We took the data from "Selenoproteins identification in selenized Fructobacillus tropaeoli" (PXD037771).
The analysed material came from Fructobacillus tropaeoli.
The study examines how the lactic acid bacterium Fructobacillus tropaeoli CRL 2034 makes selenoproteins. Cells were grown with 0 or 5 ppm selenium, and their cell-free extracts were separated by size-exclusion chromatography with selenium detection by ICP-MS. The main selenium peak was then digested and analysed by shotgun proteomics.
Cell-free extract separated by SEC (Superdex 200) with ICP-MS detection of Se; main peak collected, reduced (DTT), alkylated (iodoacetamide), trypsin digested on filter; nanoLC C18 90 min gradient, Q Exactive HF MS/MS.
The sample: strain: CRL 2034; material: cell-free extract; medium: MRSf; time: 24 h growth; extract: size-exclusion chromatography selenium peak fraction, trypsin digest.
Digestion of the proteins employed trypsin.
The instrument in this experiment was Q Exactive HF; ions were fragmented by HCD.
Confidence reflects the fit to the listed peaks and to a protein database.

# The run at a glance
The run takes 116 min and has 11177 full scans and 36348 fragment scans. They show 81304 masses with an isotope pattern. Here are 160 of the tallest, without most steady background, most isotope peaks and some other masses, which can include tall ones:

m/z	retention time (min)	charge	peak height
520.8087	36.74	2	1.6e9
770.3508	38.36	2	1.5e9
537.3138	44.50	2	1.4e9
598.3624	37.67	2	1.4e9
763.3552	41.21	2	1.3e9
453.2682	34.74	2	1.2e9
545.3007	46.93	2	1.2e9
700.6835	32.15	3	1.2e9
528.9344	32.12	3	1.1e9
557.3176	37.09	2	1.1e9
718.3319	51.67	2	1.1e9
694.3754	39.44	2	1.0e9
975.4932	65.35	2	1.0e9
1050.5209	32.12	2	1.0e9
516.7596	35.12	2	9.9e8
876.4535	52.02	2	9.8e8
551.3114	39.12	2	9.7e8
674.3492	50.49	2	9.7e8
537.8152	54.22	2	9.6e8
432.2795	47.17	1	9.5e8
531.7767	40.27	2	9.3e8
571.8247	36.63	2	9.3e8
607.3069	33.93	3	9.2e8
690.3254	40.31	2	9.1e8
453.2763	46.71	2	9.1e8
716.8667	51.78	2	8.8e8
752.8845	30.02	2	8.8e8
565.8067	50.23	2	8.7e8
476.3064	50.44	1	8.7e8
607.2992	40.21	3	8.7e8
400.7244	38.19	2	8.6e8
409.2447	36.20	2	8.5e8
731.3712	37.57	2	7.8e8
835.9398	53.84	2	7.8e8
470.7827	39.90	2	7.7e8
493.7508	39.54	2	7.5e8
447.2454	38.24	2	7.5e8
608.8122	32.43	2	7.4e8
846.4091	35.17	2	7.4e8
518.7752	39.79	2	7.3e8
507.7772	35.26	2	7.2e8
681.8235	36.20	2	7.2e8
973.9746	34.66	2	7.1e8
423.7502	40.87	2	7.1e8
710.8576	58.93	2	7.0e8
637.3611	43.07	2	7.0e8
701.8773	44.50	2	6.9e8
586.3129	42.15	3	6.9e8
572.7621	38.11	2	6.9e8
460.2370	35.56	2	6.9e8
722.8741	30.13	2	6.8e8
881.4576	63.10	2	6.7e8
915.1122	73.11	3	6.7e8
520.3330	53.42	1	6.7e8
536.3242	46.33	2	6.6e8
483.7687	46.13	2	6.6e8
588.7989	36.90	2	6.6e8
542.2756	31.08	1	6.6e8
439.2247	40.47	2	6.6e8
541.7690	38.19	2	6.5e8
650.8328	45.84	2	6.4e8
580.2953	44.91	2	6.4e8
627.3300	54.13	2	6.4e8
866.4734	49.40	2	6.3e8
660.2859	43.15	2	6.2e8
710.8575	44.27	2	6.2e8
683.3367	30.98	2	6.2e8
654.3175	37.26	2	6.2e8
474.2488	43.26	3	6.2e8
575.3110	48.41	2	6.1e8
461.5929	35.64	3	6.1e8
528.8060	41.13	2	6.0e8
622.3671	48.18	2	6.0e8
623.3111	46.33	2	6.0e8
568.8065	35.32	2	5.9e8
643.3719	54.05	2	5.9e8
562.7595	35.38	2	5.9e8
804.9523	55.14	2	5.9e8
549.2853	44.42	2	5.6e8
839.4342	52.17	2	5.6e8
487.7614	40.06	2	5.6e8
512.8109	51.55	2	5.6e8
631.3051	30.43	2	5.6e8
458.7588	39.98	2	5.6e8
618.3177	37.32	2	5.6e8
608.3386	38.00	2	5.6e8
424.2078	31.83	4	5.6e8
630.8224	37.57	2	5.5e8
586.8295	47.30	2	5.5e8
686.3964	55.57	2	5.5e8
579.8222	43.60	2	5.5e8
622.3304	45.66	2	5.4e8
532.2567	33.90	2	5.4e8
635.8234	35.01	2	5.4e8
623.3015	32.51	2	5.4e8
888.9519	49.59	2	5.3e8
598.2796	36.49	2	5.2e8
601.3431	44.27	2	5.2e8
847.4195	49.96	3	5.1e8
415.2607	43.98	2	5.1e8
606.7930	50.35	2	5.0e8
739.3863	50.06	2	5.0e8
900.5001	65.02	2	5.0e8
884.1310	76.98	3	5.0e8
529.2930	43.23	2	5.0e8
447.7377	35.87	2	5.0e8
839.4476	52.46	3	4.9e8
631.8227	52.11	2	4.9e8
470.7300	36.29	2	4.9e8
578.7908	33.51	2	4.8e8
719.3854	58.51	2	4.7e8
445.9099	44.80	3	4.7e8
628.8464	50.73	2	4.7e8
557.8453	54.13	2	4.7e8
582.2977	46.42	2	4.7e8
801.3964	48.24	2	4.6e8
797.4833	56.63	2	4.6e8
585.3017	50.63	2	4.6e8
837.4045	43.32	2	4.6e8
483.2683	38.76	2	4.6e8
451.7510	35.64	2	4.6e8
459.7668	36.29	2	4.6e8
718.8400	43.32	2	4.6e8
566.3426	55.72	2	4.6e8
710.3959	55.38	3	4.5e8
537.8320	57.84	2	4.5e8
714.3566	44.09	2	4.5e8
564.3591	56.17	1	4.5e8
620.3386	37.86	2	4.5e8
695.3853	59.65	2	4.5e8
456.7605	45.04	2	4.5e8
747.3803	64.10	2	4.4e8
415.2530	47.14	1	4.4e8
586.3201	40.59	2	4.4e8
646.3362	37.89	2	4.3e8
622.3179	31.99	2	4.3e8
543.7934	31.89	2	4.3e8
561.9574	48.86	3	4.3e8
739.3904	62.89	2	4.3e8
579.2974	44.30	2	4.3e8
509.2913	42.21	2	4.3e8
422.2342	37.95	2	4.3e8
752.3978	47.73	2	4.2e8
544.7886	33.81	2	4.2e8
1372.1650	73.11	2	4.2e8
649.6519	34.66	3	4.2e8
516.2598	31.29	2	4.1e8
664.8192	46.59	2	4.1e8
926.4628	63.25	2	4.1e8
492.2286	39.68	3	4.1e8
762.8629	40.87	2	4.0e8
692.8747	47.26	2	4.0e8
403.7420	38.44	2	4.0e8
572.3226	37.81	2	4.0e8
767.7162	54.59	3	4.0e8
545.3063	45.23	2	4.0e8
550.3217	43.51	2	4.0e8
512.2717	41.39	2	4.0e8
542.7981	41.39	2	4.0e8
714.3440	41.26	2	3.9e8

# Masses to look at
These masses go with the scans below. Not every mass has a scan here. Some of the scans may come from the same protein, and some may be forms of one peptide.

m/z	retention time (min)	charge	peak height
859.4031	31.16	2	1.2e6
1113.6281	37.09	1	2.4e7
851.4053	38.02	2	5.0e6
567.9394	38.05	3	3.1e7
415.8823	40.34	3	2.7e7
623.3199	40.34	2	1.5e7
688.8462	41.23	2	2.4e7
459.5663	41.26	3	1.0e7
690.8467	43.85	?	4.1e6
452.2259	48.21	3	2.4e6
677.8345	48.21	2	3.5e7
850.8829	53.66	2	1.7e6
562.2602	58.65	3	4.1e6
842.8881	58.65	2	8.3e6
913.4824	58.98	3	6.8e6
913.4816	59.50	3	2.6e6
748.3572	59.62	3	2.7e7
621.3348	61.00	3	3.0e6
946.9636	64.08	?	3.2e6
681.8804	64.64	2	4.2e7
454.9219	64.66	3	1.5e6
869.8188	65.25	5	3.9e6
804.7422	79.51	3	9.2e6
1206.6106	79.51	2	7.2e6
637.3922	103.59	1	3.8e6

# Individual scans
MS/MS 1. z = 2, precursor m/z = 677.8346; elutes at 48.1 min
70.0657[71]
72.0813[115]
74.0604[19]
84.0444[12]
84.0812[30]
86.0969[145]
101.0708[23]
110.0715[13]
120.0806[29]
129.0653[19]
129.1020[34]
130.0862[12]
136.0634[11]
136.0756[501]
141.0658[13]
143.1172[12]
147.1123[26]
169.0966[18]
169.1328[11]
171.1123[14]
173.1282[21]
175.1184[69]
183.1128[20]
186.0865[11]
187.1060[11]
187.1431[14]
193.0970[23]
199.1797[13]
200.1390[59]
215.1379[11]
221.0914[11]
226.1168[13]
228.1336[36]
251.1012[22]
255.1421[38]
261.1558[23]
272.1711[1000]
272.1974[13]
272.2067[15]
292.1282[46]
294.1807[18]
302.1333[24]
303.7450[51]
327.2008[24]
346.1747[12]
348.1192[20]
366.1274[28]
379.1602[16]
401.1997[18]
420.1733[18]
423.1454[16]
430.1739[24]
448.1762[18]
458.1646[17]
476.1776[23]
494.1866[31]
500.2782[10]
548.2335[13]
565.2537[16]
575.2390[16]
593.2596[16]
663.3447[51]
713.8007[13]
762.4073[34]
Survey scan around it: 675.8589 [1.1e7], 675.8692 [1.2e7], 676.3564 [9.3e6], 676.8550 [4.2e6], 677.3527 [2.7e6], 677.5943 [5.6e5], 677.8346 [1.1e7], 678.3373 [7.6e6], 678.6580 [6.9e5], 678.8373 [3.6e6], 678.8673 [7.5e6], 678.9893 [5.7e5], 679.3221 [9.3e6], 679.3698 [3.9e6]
Leading candidate: AGYSDVVYLDPR [0.99]
From: Branched-chain-amino-acid aminotransferase (R53137_KAKDMLNK_00541, A0ABM9MRL8)
Fragment matches: 175.1184 = y1 +R; 272.1711 = y2 +P; 500.2782 = y4 +LD; 663.3447 = y5 +Y; 762.4073 = y6 +V; 129.0653 = b2 +AG; 292.1282 = b3 +Y; 379.1602 = b4 +S; 494.1866 = b5 +D; 593.2596 = b6 +V; 255.1421 = y2-NH3; 476.1776 = b5-H2O; 575.2390 = b6-H2O; 101.0708 = a2; 193.0970 = int(GY-CO); 221.0914 = int(GY); 251.1012 = int(YS); 302.1333 = int(SDV); 348.1192 = int(YSD-H2O); 366.1274 = int(YSD); 401.1997 = int(SDVV); 70.0657 = imm P; 72.0813 = imm V; 86.0969 = imm L/I; 136.0756 = imm Y

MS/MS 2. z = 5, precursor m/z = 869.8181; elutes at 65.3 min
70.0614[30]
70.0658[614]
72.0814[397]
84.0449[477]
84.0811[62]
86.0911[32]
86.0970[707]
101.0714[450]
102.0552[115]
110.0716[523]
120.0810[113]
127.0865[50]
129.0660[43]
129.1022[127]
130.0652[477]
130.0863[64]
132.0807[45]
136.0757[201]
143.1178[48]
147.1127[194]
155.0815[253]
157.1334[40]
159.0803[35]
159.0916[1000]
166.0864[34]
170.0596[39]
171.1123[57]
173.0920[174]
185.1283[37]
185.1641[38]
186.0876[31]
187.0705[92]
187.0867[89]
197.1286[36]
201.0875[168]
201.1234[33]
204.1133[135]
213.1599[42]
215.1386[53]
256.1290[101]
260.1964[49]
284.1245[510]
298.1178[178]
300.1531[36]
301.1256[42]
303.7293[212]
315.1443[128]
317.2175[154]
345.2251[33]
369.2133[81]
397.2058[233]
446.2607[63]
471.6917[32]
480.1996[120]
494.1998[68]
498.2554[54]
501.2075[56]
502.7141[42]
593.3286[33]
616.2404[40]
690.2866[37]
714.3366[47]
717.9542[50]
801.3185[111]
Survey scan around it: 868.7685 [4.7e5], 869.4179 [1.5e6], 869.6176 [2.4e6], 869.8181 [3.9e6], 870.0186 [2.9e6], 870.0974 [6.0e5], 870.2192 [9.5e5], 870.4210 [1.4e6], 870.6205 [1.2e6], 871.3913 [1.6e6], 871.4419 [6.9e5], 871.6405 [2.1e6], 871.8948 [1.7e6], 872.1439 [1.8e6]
Leading candidate: AEYHDGQWQPGELTTDSTIHLSESAVALHYGQEVFEGLK via the M+2 peak [0.90]
From: Branched-chain-amino-acid aminotransferase (R53137_KAKDMLNK_00541, A0ABM9MRL8)
Fragment matches: 147.1127 = y1 +K; 260.1964 = y2 +L; 317.2175 = y3 +G; 446.2607 = y4 +E; 593.3286 = y5 +F; 201.0875 = b2 +AE; 501.2075 = b4 +YH; 616.2404 = b5 +D; 801.3185 = b7 +GQ; 494.1998 = b8²⁺ +W; 129.1022 = y1-H2O; 130.0863 = y1-NH3; 173.0920 = a2; 127.0865 = int(PG-CO); 143.1178 = int(AV-CO); 155.0815 = int(PG); 157.1334 = int(AL-CO); 171.1123 = int(AV); 185.1283 = int(AL); 186.0876 = int(GQ); 187.0705 = int(GE); 197.1286 = int(LT-H2O); 201.1234 = int(LS); 215.1386 = int(LT); 284.1245 = int(PGE); 300.1531 = int(GEL); 315.1443 = int(QW); 397.2058 = int(PGEL); 498.2554 = int(PGELT); 70.0658 = imm P; 72.0814 = imm V; 84.0449 = imm E-H2O; 84.0811 = imm K-NH3; 86.0970 = imm L/I; 101.0714 = imm Q; 102.0552 = imm E; 110.0716 = imm H; 120.0810 = imm F; 136.0757 = imm Y; 159.0916 = imm W

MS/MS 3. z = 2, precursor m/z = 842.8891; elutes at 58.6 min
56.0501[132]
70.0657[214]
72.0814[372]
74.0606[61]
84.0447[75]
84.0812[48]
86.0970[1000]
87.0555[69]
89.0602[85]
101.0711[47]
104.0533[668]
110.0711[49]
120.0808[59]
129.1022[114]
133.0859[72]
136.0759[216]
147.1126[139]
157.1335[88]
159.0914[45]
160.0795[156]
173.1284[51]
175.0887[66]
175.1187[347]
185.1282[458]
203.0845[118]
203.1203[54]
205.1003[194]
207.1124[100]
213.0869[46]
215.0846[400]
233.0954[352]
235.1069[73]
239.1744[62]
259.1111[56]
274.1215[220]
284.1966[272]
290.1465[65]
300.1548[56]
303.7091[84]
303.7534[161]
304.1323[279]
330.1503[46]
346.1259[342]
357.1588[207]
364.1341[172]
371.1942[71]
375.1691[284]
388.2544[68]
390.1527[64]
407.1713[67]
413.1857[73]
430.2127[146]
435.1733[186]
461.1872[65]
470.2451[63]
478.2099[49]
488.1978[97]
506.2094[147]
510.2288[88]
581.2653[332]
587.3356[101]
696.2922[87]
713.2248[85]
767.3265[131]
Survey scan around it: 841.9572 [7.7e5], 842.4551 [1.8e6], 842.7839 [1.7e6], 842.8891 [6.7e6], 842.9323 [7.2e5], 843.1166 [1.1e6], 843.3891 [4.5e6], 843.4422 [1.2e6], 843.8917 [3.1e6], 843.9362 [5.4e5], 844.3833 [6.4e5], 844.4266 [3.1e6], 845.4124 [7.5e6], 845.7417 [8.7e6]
Leading candidate: MTMAAIDAIADAGYDR [0.99]
From: ATP-binding subunit ClpA (ClpA) (FTRO_0050940, A0A3F3H046)
Fragment matches: 175.1187 = y1 +R; 290.1465 = y2 +D; 510.2288 = y4 +GY; 581.2653 = y5 +A; 696.2922 = y6 +D; 767.3265 = y7 +A; 233.0954 = b2 +MT; 364.1341 = b3 +M; 435.1733 = b4 +A; 506.2094 = b5 +A; 215.0846 = b2-H2O; 346.1259 = b3-H2O; 488.1978 = b5-H2O; 205.1003 = a2; 157.1335 = int(AI-CO); 175.0887 = int(MA-CO); 185.1282 = int(AI); 203.0845 = int(MA); 274.1215 = int(MAA); 300.1548 = int(AID); 304.1323 = int(TMA); 371.1942 = int(AAID); 375.1691 = int(TMAA); 74.0606 = imm T; 86.0970 = imm L/I; 104.0533 = imm M; 136.0759 = imm Y

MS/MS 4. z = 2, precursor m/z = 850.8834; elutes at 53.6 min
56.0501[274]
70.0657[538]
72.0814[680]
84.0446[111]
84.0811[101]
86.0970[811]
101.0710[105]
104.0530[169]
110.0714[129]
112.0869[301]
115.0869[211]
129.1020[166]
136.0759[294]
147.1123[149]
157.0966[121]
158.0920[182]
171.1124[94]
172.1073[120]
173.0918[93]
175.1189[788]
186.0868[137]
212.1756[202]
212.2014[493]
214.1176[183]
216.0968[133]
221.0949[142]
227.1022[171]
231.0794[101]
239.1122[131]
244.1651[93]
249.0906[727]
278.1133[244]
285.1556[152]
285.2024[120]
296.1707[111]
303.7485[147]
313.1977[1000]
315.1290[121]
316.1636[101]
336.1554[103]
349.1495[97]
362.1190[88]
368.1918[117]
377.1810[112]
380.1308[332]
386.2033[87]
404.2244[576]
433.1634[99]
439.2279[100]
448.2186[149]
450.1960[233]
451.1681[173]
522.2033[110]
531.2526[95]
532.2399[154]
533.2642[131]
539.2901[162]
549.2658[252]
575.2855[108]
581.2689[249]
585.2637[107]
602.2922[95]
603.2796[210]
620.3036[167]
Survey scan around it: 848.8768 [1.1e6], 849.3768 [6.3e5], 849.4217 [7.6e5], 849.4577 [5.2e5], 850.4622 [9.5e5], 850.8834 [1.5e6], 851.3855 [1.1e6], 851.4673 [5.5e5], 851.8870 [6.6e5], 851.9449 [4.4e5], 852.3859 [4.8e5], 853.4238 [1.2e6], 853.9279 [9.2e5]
Relative to scan 3, this peptide measures about 15.99 Da heavier. Shared peaks include scan 3's y1 and y5. Moved by the same mass: that scan's b2 to 249.0906, b3 to 380.1308, b4 to 451.1681, b5 to 522.2033.
Leading candidate: M(+15.99)TMAAIDAIADAGYDR [0.90]
From: ATP-binding subunit ClpA (ClpA) (FTRO_0050940, A0A3F3H046)
Fragment matches: 175.1189 = y1 +R; 581.2689 = y5; 249.0906 = b2 +M(+15.99)T; 380.1308 = b3 +M; 451.1681 = b4 +A; 522.2033 = b5 +A; 158.0920 = y1-NH3; 231.0794 = b2-H2O; 362.1190 = b3-H2O; 221.0949 = a2; 315.1290 = int(ADAG); 86.0970 = imm L/I; 104.0530 = imm M; 112.0869 = imm R-NH3; 136.0759 = imm Y

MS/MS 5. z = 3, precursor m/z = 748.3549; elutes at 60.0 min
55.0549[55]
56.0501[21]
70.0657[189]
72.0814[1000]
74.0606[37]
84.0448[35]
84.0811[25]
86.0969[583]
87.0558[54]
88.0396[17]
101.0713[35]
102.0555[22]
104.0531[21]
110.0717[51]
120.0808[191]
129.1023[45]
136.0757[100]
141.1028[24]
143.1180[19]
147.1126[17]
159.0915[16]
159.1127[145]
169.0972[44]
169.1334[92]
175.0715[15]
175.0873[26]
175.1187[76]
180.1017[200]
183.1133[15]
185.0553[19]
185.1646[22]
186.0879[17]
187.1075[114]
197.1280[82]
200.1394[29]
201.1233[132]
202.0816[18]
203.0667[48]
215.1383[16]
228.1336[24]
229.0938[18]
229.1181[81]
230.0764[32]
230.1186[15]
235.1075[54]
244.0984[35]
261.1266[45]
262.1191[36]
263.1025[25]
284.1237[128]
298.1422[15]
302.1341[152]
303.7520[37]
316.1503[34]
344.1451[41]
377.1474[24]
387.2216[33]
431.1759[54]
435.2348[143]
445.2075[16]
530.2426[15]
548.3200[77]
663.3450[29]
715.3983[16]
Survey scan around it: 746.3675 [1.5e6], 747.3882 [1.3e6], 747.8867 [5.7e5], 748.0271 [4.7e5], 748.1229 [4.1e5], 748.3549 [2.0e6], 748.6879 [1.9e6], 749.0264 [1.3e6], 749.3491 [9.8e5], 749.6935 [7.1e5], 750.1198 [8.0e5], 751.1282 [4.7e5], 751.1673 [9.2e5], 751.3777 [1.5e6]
Leading candidate: VSDLDFNNLGFGYHDLPYR via the M+1 peak [0.30] or VSDLDFNN(+0.98)LGFGYHDLPYR [0.20] or VSDLDFN(+0.98)NLGFGYHDLPYR [0.20]
Either deamidation, or the instrument picked a heavier isotope.
From: Branched-chain-amino-acid aminotransferase (R53137_KAKDMLNK_00541, A0ABM9MRL8), if the peptide is right
Fragment matches for the leading candidate: 175.1187 = y1 +R; 435.2348 = y3 +PY; 548.3200 = y4 +L; 663.3450 = y5 +D; 187.1075 = b2 +VS; 302.1341 = b3 +D; 530.2426 = b5 +LD; 169.0972 = b2-H2O; 284.1237 = b3-H2O; 159.1127 = a2; 175.0715 = int(SD-CO); 185.0553 = int(SD-H2O); 200.1394 = int(NL-CO); 201.1233 = int(DL-CO); 203.0667 = int(SD); 228.1336 = int(NL); 229.0938 = int(NN); 229.1181 = int(DL); 235.1075 = int(DF-CO); 262.1191 = int(FN); 263.1025 = int(DF); 316.1503 = int(SDL); 344.1451 = int(DLD); 377.1474 = int(DFN); 431.1759 = int(SDLD); 70.0657 = imm P; 72.0814 = imm V; 86.0969 = imm L/I; 87.0558 = imm N; 88.0396 = imm D; 110.0717 = imm H; 120.0808 = imm F; 136.0757 = imm Y

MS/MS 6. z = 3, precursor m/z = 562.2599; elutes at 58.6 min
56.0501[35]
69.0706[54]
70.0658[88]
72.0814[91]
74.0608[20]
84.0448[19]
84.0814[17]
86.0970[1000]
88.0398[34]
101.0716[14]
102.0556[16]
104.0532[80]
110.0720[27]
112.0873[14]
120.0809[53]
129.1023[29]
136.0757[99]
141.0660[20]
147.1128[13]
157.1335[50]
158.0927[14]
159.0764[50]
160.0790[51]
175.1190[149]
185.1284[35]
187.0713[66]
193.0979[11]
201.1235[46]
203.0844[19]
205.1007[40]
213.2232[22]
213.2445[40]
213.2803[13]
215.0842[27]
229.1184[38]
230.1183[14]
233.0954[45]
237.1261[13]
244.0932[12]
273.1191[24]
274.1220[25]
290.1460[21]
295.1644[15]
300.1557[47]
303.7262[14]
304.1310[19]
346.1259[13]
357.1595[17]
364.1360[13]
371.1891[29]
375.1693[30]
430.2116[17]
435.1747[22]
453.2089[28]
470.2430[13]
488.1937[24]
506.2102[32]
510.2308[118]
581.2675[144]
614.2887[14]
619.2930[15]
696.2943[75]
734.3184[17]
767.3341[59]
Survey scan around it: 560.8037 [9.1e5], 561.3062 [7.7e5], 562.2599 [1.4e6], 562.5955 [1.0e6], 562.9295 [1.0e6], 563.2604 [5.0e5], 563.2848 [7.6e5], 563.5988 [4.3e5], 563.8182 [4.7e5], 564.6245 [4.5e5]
The same neutral mass as scan 3, in a different charge state and at about the same time. The peaks in common include scan 3's b4, b5, y1, y2, y4, y5, y6 and y7.
Leading candidate: MTMAAIDAIADAGYDR [0.99]
From: ATP-binding subunit ClpA (ClpA) (FTRO_0050940, A0A3F3H046)
Fragment matches: 175.1190 = y1 +R; 290.1460 = y2 +D; 453.2089 = y3 +Y; 510.2308 = y4 +G; 581.2675 = y5 +A; 696.2943 = y6 +D; 767.3341 = y7 +A; 233.0954 = b2 +MT; 364.1360 = b3 +M; 435.1747 = b4 +A; 506.2102 = b5 +A; 619.2930 = b6 +I; 734.3184 = b7 +D; 158.0927 = y1-NH3; 273.1191 = y2-NH3; 215.0842 = b2-H2O; 346.1259 = b3-H2O; 205.1007 = a2; 157.1335 = int(AI-CO); 159.0764 = int(DA-CO); 185.1284 = int(AI); 187.0713 = int(DA); 201.1235 = int(ID-CO); 203.0844 = int(MA); 229.1184 = int(ID); 244.0932 = int(DAG); 274.1220 = int(MAA); 300.1557 = int(AID); 304.1310 = int(TMA); 375.1693 = int(TMAA); 74.0608 = imm T; 86.0970 = imm L/I; 88.0398 = imm D; 104.0532 = imm M; 112.0873 = imm R-NH3; 136.0757 = imm Y

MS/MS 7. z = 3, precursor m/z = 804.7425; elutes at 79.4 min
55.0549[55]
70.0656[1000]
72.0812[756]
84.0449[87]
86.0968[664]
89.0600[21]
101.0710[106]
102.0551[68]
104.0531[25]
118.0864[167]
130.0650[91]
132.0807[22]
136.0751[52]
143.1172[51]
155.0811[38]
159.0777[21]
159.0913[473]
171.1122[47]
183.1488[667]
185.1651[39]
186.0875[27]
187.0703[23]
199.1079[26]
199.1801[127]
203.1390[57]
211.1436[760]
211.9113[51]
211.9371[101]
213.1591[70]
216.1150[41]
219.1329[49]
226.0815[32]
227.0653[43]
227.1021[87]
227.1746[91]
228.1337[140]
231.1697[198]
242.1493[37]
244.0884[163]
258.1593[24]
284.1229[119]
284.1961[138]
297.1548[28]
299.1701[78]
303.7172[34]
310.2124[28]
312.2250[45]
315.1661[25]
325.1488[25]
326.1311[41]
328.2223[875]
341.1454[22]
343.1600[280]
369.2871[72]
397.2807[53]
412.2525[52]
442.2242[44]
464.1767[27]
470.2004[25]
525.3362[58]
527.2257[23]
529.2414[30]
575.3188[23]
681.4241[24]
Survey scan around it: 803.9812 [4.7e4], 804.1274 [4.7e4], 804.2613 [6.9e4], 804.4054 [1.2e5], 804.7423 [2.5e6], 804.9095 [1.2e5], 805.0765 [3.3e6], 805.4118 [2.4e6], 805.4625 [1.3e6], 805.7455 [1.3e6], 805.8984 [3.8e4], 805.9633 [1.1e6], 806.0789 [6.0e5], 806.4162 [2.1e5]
Leading candidate: LIGIQYGDQEGPEGWVQDVPLV [0.90]
From: Branched-chain-amino-acid aminotransferase (R53137_KAKDMLNK_00541, A0ABM9MRL8)
Fragment matches: 118.0864 = y1 +V; 231.1697 = y2 +L; 328.2223 = y3 +P; 227.1746 = b2 +LI; 284.1961 = b3 +G; 397.2807 = b4 +I; 525.3362 = b5 +Q; 213.1591 = y2-H2O; 310.2124 = y3-H2O; 199.1801 = a2; 369.2871 = a4; 143.1172 = int(IG-CO); 155.0811 = int(GP); 159.0777 = int(EG-CO); 171.1122 = int(IG); 183.1488 = int(PL-CO); 187.0703 = int(EG); 199.1079 = int(PE-CO); 211.1436 = int(PL); 227.1021 = int(PE); 228.1337 = int(VQ); 242.1493 = int(IQ); 284.1229 = int(EGP); 299.1701 = int(GIQ); 341.1454 = int(GPEG); 343.1600 = int(VQD); 412.2525 = int(IGIQ); 464.1767 = int(QYGD); 470.2004 = int(PEGW); 529.2414 = int(WVQD); 70.0656 = imm P; 72.0812 = imm V; 84.0449 = imm E-H2O; 86.0968 = imm L/I; 101.0710 = imm Q; 102.0551 = imm E; 136.0751 = imm Y; 159.0913 = imm W

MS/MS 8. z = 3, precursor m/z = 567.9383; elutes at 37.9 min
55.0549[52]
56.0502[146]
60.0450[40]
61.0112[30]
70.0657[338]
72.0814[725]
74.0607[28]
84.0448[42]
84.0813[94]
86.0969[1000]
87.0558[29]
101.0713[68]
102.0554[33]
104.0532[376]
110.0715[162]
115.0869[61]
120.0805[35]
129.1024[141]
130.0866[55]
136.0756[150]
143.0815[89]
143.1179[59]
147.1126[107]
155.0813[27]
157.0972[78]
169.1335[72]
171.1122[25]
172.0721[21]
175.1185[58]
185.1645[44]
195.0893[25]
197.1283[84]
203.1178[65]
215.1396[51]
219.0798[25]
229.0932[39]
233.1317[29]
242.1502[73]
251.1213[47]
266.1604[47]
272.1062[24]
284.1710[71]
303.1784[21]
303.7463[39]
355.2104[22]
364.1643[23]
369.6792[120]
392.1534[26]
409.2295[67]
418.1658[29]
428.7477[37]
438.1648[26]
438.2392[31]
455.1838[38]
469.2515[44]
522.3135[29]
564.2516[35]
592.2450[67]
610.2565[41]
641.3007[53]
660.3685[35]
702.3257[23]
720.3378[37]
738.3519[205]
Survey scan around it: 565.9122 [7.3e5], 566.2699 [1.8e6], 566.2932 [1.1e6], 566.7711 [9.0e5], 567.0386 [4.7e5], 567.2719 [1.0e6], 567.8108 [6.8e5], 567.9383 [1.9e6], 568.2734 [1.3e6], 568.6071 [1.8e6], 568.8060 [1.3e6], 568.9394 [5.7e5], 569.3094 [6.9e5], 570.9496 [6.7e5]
Leading candidate: VGGNYAASMLPGDNAHK [0.99]
From: Branched-chain-amino-acid aminotransferase (R53137_KAKDMLNK_00541, A0ABM9MRL8)
Fragment matches: 147.1126 = y1 +K; 74.0607 = y1²⁺; 284.1710 = y2 +H; 355.2104 = y3 +A; 469.2515 = y4 +N; 641.3007 = y6 +GD; 738.3519 = y7 +P; 369.6792 = y7²⁺; 157.0972 = b2 +VG; 720.3378 = b8; 130.0866 = y1-NH3; 266.1604 = y2-H2O; 702.3257 = b8-H2O; 129.1024 = a2; 115.0869 = int(AA-CO); 143.0815 = int(AA); 155.0813 = int(PG); 172.0721 = int(GN); 219.0798 = int(SM); 229.0932 = int(GGN); 392.1534 = int(GGNY); 592.2450 = int(PGDNAH); 60.0450 = imm S; 70.0657 = imm P; 72.0814 = imm V; 84.0813 = imm K-NH3; 86.0969 = imm L/I; 87.0558 = imm N; 104.0532 = imm M; 110.0715 = imm H; 136.0756 = imm Y

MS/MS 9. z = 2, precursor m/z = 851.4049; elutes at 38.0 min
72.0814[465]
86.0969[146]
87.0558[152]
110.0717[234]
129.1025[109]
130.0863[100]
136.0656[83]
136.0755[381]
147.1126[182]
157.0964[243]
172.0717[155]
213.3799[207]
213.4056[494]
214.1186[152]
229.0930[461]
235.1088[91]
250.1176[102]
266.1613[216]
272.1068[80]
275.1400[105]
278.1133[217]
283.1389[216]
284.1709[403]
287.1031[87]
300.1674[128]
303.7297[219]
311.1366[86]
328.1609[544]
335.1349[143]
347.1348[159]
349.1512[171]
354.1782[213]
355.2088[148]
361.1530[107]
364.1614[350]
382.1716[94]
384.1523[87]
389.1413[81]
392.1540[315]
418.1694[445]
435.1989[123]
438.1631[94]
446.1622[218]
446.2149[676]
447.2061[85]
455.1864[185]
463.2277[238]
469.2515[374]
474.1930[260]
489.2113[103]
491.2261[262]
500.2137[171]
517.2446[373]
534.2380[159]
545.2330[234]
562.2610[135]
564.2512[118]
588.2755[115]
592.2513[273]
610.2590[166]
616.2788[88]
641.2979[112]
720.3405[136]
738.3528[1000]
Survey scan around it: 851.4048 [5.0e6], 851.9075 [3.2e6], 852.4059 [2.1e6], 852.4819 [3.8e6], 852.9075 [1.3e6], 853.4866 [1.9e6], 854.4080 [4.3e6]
Same neutral mass as scan 8, in a different charge state and at about the same time. The peaks in common include that scan's b2, y1, y2, y3, y4, y6 and y7.
Leading candidate: VGGNYAASMLPGDNAHK [0.99]
From: Branched-chain-amino-acid aminotransferase (R53137_KAKDMLNK_00541, A0ABM9MRL8)
Fragment matches: 147.1126 = y1 +K; 284.1709 = y2 +H; 355.2088 = y3 +A; 469.2515 = y4 +N; 641.2979 = y6 +GD; 738.3528 = y7 +P; 157.0964 = b2 +VG; 214.1186 = b3 +G; 328.1609 = b4 +N; 491.2261 = b5 +Y; 562.2610 = b6 +A; 130.0863 = y1-NH3; 266.1613 = y2-H2O; 311.1366 = b4-NH3; 474.1930 = b5-NH3; 545.2330 = b6-NH3; 129.1025 = a2; 300.1674 = a4; 463.2277 = a5; 172.0717 = int(GN); 229.0930 = int(GGN); 235.1088 = int(YA); 250.1176 = int(NY-CO); 278.1133 = int(NY); 335.1349 = int(GNY); 349.1512 = int(NYA); 361.1530 = int(AASM); 384.1523 = int(PGDN); 392.1540 = int(GGNY); 455.1864 = int(PGDNA); 592.2513 = int(PGDNAH); 72.0814 = imm V; 86.0969 = imm L/I; 87.0558 = imm N; 110.0717 = imm H; 136.0755 = imm Y

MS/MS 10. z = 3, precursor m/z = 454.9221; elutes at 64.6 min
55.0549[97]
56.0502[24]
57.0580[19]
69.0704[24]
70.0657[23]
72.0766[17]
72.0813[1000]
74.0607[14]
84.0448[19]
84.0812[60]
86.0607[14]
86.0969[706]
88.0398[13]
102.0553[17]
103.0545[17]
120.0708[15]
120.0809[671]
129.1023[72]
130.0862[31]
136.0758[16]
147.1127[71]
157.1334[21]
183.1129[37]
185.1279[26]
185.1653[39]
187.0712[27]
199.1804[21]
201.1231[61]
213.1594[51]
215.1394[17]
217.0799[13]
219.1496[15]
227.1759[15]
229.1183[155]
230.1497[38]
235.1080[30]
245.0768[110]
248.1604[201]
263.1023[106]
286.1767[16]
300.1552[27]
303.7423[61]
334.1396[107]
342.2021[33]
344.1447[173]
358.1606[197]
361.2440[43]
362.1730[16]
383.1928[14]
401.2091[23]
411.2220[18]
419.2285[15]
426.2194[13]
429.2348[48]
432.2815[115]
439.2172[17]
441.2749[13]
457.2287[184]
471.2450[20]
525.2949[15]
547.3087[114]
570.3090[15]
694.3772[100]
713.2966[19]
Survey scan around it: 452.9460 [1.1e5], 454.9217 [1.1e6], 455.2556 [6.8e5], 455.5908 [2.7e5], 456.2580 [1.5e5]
Leading candidate: IDEVLVFDALTK [0.99]
From: ATP-binding subunit ClpA (ClpA) (FTRO_0050940, A0A3F3H046)
Fragment matches: 147.1127 = y1 +K; 74.0607 = y1²⁺; 248.1604 = y2 +T; 361.2440 = y3 +L; 432.2815 = y4 +A; 547.3087 = y5 +D; 694.3772 = y6 +F; 229.1183 = b2 +ID; 358.1606 = b3 +E; 457.2287 = b4 +V; 570.3090 = b5 +L; 129.1023 = y1-H2O; 130.0862 = y1-NH3; 230.1497 = y2-H2O; 439.2172 = b4-H2O; 201.1231 = a2; 429.2348 = a4; 157.1334 = int(AL-CO); 185.1279 = int(AL); 185.1653 = int(VL-CO); 187.0712 = int(DA); 213.1594 = int(VL); 215.1394 = int(LT); 217.0799 = int(DE-CO); 235.1080 = int(FD-CO); 245.0768 = int(DE); 263.1023 = int(FD); 286.1767 = int(ALT); 300.1552 = int(DAL); 334.1396 = int(FDA); 342.2021 = int(EVL); 344.1447 = int(DEV); 362.1730 = int(VFD); 72.0813 = imm V; 84.0448 = imm E-H2O; 84.0812 = imm K-NH3; 86.0969 = imm L/I; 88.0398 = imm D; 102.0553 = imm E; 120.0809 = imm F

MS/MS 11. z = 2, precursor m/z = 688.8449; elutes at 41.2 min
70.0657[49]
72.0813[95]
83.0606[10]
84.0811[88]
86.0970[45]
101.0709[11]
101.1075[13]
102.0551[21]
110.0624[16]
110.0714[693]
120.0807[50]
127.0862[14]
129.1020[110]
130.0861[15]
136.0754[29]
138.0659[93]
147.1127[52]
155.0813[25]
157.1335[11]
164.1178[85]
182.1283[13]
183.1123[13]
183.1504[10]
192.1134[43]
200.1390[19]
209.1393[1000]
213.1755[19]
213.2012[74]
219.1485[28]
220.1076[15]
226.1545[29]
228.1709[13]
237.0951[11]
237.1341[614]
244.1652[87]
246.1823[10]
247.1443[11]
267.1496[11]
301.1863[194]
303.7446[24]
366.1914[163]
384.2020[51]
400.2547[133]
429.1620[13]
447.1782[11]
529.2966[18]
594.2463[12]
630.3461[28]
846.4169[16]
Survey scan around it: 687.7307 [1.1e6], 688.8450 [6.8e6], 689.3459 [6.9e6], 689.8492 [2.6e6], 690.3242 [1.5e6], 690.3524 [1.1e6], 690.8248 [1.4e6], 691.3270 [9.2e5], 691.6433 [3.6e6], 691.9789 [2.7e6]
Leading candidate: HVFFSETEVGPK [0.99]
From: Branched-chain-amino-acid aminotransferase (R53137_KAKDMLNK_00541, A0ABM9MRL8)
Fragment matches: 147.1127 = y1 +K; 244.1652 = y2 +P; 301.1863 = y3 +G; 400.2547 = y4 +V; 529.2966 = y5 +E; 630.3461 = y6 +T; 846.4169 = y8 +SE; 237.1341 = b2 +HV; 384.2020 = b3 +F; 129.1020 = y1-H2O; 130.0861 = y1-NH3; 226.1545 = y2-H2O; 366.1914 = b3-H2O; 209.1393 = a2; 127.0862 = int(GP-CO); 155.0813 = int(GP); 219.1485 = int(VF-CO); 247.1443 = int(VF); 70.0657 = imm P; 72.0813 = imm V; 84.0811 = imm K-NH3; 101.1075 = imm K; 102.0551 = imm E; 110.0714 = imm H; 120.0807 = imm F

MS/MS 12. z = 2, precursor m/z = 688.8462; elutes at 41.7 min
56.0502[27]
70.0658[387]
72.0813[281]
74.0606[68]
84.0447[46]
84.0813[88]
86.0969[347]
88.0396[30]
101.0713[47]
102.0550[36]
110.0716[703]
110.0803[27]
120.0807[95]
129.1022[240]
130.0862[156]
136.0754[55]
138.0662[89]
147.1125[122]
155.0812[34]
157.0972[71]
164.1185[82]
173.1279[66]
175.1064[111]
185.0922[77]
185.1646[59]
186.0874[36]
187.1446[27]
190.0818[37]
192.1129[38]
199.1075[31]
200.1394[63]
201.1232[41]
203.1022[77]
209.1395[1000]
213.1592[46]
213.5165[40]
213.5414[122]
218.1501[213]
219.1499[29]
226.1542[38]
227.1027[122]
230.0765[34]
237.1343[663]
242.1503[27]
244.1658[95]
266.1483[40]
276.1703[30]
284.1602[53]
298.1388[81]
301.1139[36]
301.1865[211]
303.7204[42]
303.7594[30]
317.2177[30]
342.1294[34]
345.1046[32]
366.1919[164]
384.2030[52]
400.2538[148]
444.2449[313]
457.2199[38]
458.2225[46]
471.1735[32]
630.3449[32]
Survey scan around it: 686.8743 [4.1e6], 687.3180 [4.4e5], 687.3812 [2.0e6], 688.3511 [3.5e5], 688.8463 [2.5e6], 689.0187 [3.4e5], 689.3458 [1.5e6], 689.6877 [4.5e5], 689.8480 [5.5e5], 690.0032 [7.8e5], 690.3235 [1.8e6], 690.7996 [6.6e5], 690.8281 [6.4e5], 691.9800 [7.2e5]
Same precursor as scan 11. Shared peaks include that scan's b2, b3, y1, y2, y3, y4 and y6.
Leading candidate: HVFFSETEVGPK [0.99]
From: Branched-chain-amino-acid aminotransferase (R53137_KAKDMLNK_00541, A0ABM9MRL8)
Fragment matches: 147.1125 = y1 +K; 244.1658 = y2 +P; 301.1865 = y3 +G; 400.2538 = y4 +V; 630.3449 = y6 +TE; 237.1343 = b2 +HV; 384.2030 = b3 +F; 129.1022 = y1-H2O; 130.0862 = y1-NH3; 226.1542 = y2-H2O; 284.1602 = y3-NH3; 366.1919 = b3-H2O; 209.1395 = a2; 155.0812 = int(GP); 157.0972 = int(VG); 70.0658 = imm P; 72.0813 = imm V; 74.0606 = imm T; 84.0447 = imm E-H2O; 84.0813 = imm K-NH3; 102.0550 = imm E; 110.0716 = imm H; 120.0807 = imm F

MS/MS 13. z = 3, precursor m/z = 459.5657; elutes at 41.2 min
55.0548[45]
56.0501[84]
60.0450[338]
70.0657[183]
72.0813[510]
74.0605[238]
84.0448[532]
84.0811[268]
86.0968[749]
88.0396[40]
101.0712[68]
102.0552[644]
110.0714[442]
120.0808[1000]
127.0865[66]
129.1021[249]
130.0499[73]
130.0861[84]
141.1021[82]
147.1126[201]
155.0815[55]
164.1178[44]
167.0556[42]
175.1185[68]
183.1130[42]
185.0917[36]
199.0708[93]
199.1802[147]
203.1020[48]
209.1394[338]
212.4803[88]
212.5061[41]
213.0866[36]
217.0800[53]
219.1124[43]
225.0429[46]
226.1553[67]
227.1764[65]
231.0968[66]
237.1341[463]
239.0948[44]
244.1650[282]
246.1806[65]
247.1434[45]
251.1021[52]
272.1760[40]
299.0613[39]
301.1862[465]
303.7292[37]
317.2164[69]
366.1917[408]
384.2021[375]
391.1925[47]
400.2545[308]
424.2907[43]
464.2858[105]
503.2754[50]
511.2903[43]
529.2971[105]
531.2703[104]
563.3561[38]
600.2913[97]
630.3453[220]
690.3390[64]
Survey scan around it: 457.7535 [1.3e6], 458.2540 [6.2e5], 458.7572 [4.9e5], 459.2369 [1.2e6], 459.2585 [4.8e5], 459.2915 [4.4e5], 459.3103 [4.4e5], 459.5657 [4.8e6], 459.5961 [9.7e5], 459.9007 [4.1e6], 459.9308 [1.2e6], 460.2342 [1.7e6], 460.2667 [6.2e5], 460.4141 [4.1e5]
The same neutral mass as scan 11, in a different charge state and at about the same time. Shared peaks include scan 11's b2, b3, y1, y2, y3, y4, y5 and y6.
Leading candidate: HVFFSETEVGPK [0.99]
From: Branched-chain-amino-acid aminotransferase (R53137_KAKDMLNK_00541, A0ABM9MRL8)
Fragment matches: 147.1126 = y1 +K; 74.0605 = y1²⁺; 244.1650 = y2 +P; 301.1862 = y3 +G; 400.2545 = y4 +V; 529.2971 = y5 +E; 630.3453 = y6 +T; 237.1341 = b2 +HV; 384.2021 = b3 +F; 531.2703 = b4 +F; 129.1021 = y1-H2O; 130.0861 = y1-NH3; 226.1553 = y2-H2O; 511.2903 = y5-H2O; 366.1917 = b3-H2O; 600.2913 = b5-H2O; 209.1394 = a2; 503.2754 = a4; 127.0865 = int(GP-CO); 155.0815 = int(GP); 199.0708 = int(SE-H2O); 203.1020 = int(ET-CO); 213.0866 = int(ET-H2O); 217.0800 = int(SE); 231.0968 = int(ET); 247.1434 = int(VF); 60.0450 = imm S; 70.0657 = imm P; 72.0813 = imm V; 84.0448 = imm E-H2O; 84.0811 = imm K-NH3; 102.0552 = imm E; 110.0714 = imm H; 120.0808 = imm F

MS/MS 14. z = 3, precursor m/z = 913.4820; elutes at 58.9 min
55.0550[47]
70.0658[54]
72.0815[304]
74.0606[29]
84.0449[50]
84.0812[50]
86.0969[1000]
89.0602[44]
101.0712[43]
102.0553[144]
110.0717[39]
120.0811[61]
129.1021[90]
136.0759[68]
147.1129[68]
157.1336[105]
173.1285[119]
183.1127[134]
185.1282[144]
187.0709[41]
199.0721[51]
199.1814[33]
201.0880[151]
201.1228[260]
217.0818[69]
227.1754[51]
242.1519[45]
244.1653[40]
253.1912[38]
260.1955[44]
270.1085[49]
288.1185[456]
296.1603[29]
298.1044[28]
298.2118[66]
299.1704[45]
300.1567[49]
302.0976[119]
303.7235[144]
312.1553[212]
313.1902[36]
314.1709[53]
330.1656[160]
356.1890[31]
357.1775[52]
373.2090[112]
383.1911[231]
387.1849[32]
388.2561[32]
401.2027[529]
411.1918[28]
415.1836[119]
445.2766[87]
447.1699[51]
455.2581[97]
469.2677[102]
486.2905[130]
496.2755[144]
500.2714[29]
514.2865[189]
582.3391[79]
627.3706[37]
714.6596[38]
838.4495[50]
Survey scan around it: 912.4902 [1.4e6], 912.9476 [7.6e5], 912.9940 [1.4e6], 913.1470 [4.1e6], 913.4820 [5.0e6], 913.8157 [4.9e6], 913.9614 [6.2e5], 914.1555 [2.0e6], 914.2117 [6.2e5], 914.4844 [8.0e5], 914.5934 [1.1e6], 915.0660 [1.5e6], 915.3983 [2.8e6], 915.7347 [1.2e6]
Leading candidate: LSEALLDGEITTEDVVTIGAQHGQIK via the M+1 peak [0.90]
From: ATP-binding subunit ClpA (ClpA) (FTRO_0050940, A0A3F3H046)
Fragment matches: 147.1129 = y1 +K; 74.0606 = y1²⁺; 260.1955 = y2 +I; 388.2561 = y3 +Q; 445.2766 = y4 +G; 582.3391 = y5 +H; 838.4495 = y8 +GAQ; 201.1228 = b2 +LS; 330.1656 = b3 +E; 401.2027 = b4 +A; 514.2865 = b5 +L; 627.3706 = b6 +L; 129.1021 = y1-H2O; 183.1127 = b2-H2O; 312.1553 = b3-H2O; 383.1911 = b4-H2O; 496.2755 = b5-H2O; 173.1285 = a2; 373.2090 = a4; 486.2905 = a5; 157.1336 = int(AL-CO); 185.1282 = int(AL); 187.0709 = int(GE); 199.0721 = int(SE-H2O); 199.1814 = int(LL-CO); 201.0880 = int(EA); 217.0818 = int(SE); 227.1754 = int(LL); 242.1519 = int(QI); 270.1085 = int(SEA-H2O); 288.1185 = int(SEA); 296.1603 = int(EAL-H2O); 298.2118 = int(ALL); 299.1704 = int(GQI); 300.1567 = int(GEI); 302.0976 = int(DGE); 314.1709 = int(EAL); 415.1836 = int(LDGE); 447.1699 = int(TTED); 72.0815 = imm V; 84.0449 = imm E-H2O; 84.0812 = imm K-NH3; 86.0969 = imm L/I; 101.0712 = imm Q; 102.0553 = imm E; 110.0717 = imm H

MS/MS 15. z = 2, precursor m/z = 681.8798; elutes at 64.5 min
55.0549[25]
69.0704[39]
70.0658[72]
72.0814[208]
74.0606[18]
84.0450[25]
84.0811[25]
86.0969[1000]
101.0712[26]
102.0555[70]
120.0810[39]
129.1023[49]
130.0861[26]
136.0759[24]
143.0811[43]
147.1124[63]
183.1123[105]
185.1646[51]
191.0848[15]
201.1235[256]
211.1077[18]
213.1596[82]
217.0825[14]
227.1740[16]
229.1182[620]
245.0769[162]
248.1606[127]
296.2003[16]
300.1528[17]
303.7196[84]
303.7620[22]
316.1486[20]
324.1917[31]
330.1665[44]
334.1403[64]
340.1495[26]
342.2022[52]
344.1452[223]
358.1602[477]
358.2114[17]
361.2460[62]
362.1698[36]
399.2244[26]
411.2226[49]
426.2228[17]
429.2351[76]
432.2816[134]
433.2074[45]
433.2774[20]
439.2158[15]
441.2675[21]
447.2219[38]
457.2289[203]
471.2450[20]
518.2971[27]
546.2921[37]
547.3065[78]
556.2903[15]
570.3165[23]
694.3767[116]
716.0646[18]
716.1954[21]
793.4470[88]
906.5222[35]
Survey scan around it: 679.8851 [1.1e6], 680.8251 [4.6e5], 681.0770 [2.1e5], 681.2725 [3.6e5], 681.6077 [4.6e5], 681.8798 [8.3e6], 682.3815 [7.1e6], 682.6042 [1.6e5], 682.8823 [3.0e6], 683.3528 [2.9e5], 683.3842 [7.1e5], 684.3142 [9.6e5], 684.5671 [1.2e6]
The same neutral mass as scan 10, in a different charge state and at about the same time. Shared peaks include scan 10's b4, b5, y1, y2, y3, y4, y5 and y6.
Leading candidate: IDEVLVFDALTK [0.99]
From: ATP-binding subunit ClpA (ClpA) (FTRO_0050940, A0A3F3H046)
Fragment matches: 147.1124 = y1 +K; 248.1606 = y2 +T; 361.2460 = y3 +L; 432.2816 = y4 +A; 547.3065 = y5 +D; 694.3767 = y6 +F; 793.4470 = y7 +V; 906.5222 = y8 +L; 229.1182 = b2 +ID; 358.1602 = b3 +E; 457.2289 = b4 +V; 570.3165 = b5 +L; 129.1023 = y1-H2O; 130.0861 = y1-NH3; 211.1077 = b2-H2O; 340.1495 = b3-H2O; 439.2158 = b4-H2O; 201.1235 = a2; 330.1665 = a3; 429.2351 = a4; 185.1646 = int(VL-CO); 213.1596 = int(VL); 217.0825 = int(DE-CO); 245.0769 = int(DE); 300.1528 = int(DAL); 324.1917 = int(EVL-H2O); 334.1403 = int(FDA); 342.2022 = int(EVL); 344.1452 = int(DEV); 362.1698 = int(VFD); 433.2074 = int(VFDA); 441.2675 = int(EVLV); 447.2219 = int(FDAL); 72.0814 = imm V; 74.0606 = imm T; 84.0450 = imm E-H2O; 84.0811 = imm K-NH3; 86.0969 = imm L/I; 102.0555 = imm E; 120.0810 = imm F

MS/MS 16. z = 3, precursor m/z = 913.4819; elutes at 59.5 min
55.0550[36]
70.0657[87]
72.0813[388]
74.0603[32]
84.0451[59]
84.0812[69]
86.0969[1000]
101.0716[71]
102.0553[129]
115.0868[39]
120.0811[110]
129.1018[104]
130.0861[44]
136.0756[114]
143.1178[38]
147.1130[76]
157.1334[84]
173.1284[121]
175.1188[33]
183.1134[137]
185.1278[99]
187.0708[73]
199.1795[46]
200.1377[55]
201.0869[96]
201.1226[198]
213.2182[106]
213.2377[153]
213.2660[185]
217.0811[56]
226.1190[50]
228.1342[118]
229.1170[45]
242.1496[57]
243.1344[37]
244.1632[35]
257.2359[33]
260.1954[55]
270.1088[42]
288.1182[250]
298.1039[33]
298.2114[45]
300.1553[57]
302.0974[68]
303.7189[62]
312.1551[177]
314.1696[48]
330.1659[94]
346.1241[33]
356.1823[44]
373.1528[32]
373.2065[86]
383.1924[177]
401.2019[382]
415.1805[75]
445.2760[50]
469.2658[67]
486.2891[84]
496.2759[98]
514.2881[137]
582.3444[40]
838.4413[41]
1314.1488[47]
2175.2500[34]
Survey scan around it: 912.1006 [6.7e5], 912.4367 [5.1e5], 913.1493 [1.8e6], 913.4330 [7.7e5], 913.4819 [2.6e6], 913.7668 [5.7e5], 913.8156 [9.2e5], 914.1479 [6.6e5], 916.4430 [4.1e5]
Leading candidate: LSEALLDGEITTEDVVTIGAQHGQIK via the M+1 peak [0.90]
From: ATP-binding subunit ClpA (ClpA) (FTRO_0050940, A0A3F3H046)
Fragment matches: 147.1130 = y1 +K; 74.0603 = y1²⁺; 260.1954 = y2 +I; 445.2760 = y4 +GQ; 582.3444 = y5 +H; 838.4413 = y8 +GAQ; 201.1226 = b2 +LS; 330.1659 = b3 +E; 401.2019 = b4 +A; 514.2881 = b5 +L; 129.1018 = y1-H2O; 130.0861 = y1-NH3; 183.1134 = b2-H2O; 312.1551 = b3-H2O; 383.1924 = b4-H2O; 496.2759 = b5-H2O; 173.1284 = a2; 373.2065 = a4; 486.2891 = a5; 157.1334 = int(AL-CO); 185.1278 = int(AL); 187.0708 = int(GE); 201.0869 = int(EA); 217.0811 = int(SE); 229.1170 = int(LD); 242.1496 = int(QI); 243.1344 = int(EI); 270.1088 = int(SEA-H2O); 288.1182 = int(SEA); 298.2114 = int(ALL); 300.1553 = int(GEI); 302.0974 = int(DGE); 314.1696 = int(EAL); 346.1241 = int(TED); 415.1805 = int(LDGE); 72.0813 = imm V; 84.0451 = imm E-H2O; 84.0812 = imm K-NH3; 86.0969 = imm L/I; 101.0716 = imm Q; 102.0553 = imm E

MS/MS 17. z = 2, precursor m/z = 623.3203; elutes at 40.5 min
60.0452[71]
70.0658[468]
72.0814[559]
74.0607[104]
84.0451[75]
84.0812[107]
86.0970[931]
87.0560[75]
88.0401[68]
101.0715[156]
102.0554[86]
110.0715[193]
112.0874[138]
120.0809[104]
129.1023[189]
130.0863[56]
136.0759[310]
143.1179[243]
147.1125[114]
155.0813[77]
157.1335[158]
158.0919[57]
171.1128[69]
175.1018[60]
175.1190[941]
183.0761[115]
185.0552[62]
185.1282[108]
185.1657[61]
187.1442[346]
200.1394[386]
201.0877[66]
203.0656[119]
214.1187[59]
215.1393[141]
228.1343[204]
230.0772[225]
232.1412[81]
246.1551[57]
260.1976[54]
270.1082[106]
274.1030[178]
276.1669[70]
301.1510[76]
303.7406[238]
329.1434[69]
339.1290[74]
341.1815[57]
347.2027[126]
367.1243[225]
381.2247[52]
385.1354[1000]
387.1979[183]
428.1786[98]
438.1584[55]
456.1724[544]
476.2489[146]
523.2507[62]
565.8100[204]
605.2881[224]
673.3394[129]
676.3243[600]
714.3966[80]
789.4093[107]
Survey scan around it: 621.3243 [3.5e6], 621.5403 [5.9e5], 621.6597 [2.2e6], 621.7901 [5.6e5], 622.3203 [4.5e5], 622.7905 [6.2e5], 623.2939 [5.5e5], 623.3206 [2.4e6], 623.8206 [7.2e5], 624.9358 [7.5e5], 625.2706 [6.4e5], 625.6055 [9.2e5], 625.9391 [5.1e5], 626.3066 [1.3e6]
Leading candidate: DGGVNIFRPDR [0.95]
From: Branched-chain-amino-acid aminotransferase (R53137_KAKDMLNK_00541, A0ABM9MRL8)
Fragment matches: 175.1190 = y1 +R; 387.1979 = y3 +PD; 565.8100 = y10²⁺; 230.0772 = b3 +DGG; 329.1434 = b4 +V; 158.0919 = y1-NH3; 673.3394 = y5-NH3; 88.0401 = a1; 301.1510 = a4; 214.1187 = int(GGV); 70.0658 = imm P; 72.0814 = imm V; 86.0970 = imm L/I; 87.0560 = imm N; 112.0874 = imm R-NH3; 120.0809 = imm F

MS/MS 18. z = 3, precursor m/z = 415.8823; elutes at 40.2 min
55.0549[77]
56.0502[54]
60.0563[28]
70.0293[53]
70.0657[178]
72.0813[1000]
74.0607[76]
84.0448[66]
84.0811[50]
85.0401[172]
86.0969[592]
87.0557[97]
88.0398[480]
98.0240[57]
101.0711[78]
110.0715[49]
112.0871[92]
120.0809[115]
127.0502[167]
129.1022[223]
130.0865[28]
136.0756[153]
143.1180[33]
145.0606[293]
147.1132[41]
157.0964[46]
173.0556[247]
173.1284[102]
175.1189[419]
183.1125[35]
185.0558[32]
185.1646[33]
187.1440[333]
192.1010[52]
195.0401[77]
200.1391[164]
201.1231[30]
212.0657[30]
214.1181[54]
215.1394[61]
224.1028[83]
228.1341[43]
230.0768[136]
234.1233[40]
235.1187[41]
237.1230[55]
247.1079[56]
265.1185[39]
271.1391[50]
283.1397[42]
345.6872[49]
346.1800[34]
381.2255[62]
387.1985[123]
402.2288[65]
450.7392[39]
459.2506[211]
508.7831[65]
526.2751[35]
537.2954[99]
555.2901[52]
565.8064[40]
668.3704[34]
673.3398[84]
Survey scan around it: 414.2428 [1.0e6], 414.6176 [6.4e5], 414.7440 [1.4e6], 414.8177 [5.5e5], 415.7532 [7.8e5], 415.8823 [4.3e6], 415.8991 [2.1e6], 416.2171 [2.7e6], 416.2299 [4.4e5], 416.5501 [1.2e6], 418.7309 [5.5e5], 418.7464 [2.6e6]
The same neutral mass as scan 17, at another charge and at about the same time. Recurring here: that scan's b3, y1, y3 and y10²⁺.
Leading candidate: DGGVNIFRPDR [0.99]
From: Branched-chain-amino-acid aminotransferase (R53137_KAKDMLNK_00541, A0ABM9MRL8)
Fragment matches: 175.1189 = y1 +R; 387.1985 = y3 +PD; 345.6872 = y5²⁺ +FR; 402.2288 = y6²⁺ +I; 459.2506 = y7²⁺ +N; 508.7831 = y8²⁺ +V; 537.2954 = y9²⁺ +G; 565.8064 = y10²⁺ +G; 173.0556 = b2 +DG; 230.0768 = b3 +G; 526.2751 = y4-NH3; 673.3398 = y5-NH3; 450.7392 = y7-NH3²⁺; 212.0657 = b3-H2O; 88.0398 = a1; 145.0606 = a2; 129.1022 = int(GV-CO); 157.0964 = int(GV); 200.1391 = int(NI-CO); 214.1181 = int(VN); 228.1341 = int(NI); 271.1391 = int(GVN); 70.0657 = imm P; 72.0813 = imm V; 86.0969 = imm L/I; 87.0557 = imm N; 112.0871 = imm R-NH3; 120.0809 = imm F

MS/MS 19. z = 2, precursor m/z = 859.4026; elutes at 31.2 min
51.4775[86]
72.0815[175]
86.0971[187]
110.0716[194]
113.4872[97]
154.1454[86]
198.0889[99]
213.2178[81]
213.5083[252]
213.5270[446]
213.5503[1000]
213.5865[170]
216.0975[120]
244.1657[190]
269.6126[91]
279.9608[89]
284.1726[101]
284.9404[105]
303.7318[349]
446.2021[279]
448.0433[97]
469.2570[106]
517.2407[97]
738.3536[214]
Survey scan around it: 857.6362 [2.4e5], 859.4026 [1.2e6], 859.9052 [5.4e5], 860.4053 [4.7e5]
Compared with scan 9, this peptide measures about 16.00 Da heavier. Shared peaks include scan 9's y2, y4 and y7.
Leading candidate: VGGNYAASM(+15.99)LPGDNAHK [0.60]
From: Branched-chain-amino-acid aminotransferase (R53137_KAKDMLNK_00541, A0ABM9MRL8), if the peptide is right
Fragment matches: 284.1726 = y2 +HK; 469.2570 = y4 +NA; 738.3536 = y7 +PGD; 72.0815 = imm V; 86.0971 = imm L/I; 110.0716 = imm H

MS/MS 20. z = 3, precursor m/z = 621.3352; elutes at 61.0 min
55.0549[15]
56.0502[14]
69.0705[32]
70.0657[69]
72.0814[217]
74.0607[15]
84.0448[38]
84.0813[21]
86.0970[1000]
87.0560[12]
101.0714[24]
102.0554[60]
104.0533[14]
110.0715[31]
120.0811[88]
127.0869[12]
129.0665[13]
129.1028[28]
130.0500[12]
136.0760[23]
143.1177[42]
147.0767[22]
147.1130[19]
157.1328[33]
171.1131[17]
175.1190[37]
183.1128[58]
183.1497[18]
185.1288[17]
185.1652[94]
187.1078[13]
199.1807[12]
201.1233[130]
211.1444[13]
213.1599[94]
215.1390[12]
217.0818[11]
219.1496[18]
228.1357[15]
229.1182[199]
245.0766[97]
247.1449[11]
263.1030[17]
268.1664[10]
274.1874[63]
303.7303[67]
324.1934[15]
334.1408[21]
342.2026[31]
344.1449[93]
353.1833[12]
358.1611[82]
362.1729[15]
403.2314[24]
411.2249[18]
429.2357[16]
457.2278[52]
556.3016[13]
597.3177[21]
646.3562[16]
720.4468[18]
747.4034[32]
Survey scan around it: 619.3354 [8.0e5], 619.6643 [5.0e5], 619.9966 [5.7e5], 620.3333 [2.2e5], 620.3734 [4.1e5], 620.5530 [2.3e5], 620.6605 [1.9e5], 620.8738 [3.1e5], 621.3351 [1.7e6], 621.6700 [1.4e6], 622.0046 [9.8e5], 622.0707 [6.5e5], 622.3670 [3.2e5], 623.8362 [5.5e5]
Compared with scan 15, this peptide measures about 499.24 Da heavier. The peaks in common include scan 15's b2, b3 and b4. Moved by the same mass: that scan's y1 to 646.3562 (y5 here), y2 to 747.4034 (y6 here).
Leading candidate: IDEVLVFDALTKDEVR [0.99]
From: ATP-binding subunit ClpA (ClpA) (FTRO_0050940, A0A3F3H046)
Fragment matches: 175.1190 = y1 +R; 274.1874 = y2 +V; 403.2314 = y3 +E; 646.3562 = y5 +KD; 747.4034 = y6 +T; 597.3177 = y10²⁺; 229.1182 = b2 +ID; 358.1611 = b3 +E; 457.2278 = b4 +V; 201.1233 = a2; 429.2357 = a4; 157.1328 = int(AL-CO); 185.1288 = int(AL); 185.1652 = int(VL-CO); 213.1599 = int(VL); 215.1390 = int(LT); 217.0818 = int(DE-CO); 219.1496 = int(VF-CO); 245.0766 = int(DE); 247.1449 = int(VF); 263.1030 = int(FD); 324.1934 = int(EVL-H2O); 334.1408 = int(FDA); 342.2026 = int(EVL); 344.1449 = int(DEV); 362.1729 = int(VFD); 72.0814 = imm V; 74.0607 = imm T; 84.0448 = imm E-H2O; 84.0813 = imm K-NH3; 86.0970 = imm L/I; 102.0554 = imm E; 120.0811 = imm F

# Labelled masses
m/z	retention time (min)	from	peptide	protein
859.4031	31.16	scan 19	VGGNYAASM(+15.99)LPGDNAHK (uncertain)	Branched-chain-amino-acid aminotransferase (A0ABM9MRL8), if the peptide is right
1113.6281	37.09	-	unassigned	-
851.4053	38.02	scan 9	VGGNYAASMLPGDNAHK	Branched-chain-amino-acid aminotransferase (A0ABM9MRL8)
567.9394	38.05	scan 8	VGGNYAASMLPGDNAHK	Branched-chain-amino-acid aminotransferase (A0ABM9MRL8)
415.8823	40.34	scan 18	DGGVNIFRPDR	Branched-chain-amino-acid aminotransferase (A0ABM9MRL8)
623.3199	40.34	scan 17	DGGVNIFRPDR	Branched-chain-amino-acid aminotransferase (A0ABM9MRL8)
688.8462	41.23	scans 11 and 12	HVFFSETEVGPK	Branched-chain-amino-acid aminotransferase (A0ABM9MRL8)
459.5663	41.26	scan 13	HVFFSETEVGPK	Branched-chain-amino-acid aminotransferase (A0ABM9MRL8)
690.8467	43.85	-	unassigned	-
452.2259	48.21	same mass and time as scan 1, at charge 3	AGYSDVVYLDPR	Branched-chain-amino-acid aminotransferase (A0ABM9MRL8)
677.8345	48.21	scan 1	AGYSDVVYLDPR	Branched-chain-amino-acid aminotransferase (A0ABM9MRL8)
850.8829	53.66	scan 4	M(+15.99)TMAAIDAIADAGYDR	ATP-binding subunit ClpA (ClpA) (A0A3F3H046)
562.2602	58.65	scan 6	MTMAAIDAIADAGYDR	ATP-binding subunit ClpA (ClpA) (A0A3F3H046)
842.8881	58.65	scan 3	MTMAAIDAIADAGYDR	ATP-binding subunit ClpA (ClpA) (A0A3F3H046)
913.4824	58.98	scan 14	LSEALLDGEITTEDVVTIGAQHGQIK via the M+1 peak	ATP-binding subunit ClpA (ClpA) (A0A3F3H046)
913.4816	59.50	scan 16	LSEALLDGEITTEDVVTIGAQHGQIK via the M+1 peak	ATP-binding subunit ClpA (ClpA) (A0A3F3H046)
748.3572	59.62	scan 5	VSDLDFNNLGFGYHDLPYR via the M+1 peak (only a guess)	Branched-chain-amino-acid aminotransferase (A0ABM9MRL8), if the peptide is right
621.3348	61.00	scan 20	IDEVLVFDALTKDEVR	ATP-binding subunit ClpA (ClpA) (A0A3F3H046)
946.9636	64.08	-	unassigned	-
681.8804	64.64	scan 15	IDEVLVFDALTK	ATP-binding subunit ClpA (ClpA) (A0A3F3H046)
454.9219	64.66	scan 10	IDEVLVFDALTK	ATP-binding subunit ClpA (ClpA) (A0A3F3H046)
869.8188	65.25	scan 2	AEYHDGQWQPGELTTDSTIHLSESAVALHYGQEVFEGLK via the M+2 peak	Branched-chain-amino-acid aminotransferase (A0ABM9MRL8)
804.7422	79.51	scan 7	LIGIQYGDQEGPEGWVQDVPLV	Branched-chain-amino-acid aminotransferase (A0ABM9MRL8)
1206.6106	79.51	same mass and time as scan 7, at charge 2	LIGIQYGDQEGPEGWVQDVPLV	Branched-chain-amino-acid aminotransferase (A0ABM9MRL8)
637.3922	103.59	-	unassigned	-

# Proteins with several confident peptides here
- Scans 1, 2, 7, 8, 9, 11, 12, 13, 17 and 18: 6 peptides of Branched-chain-amino-acid aminotransferase (R53137_KAKDMLNK_00541, A0ABM9MRL8). These scans cover residues 27-65, 71-81, 188-216, 304-315 and 323-344 of its 344 residues. Scans 5 and 19 may belong here too.
- Scans 3, 4, 6, 10, 14, 15, 16 and 20: 4 peptides of ATP-binding subunit ClpA (ClpA) (FTRO_0050940, A0A3F3H046). These scans cover residues 712-727, 750-765 and 784-809 of its 827 residues.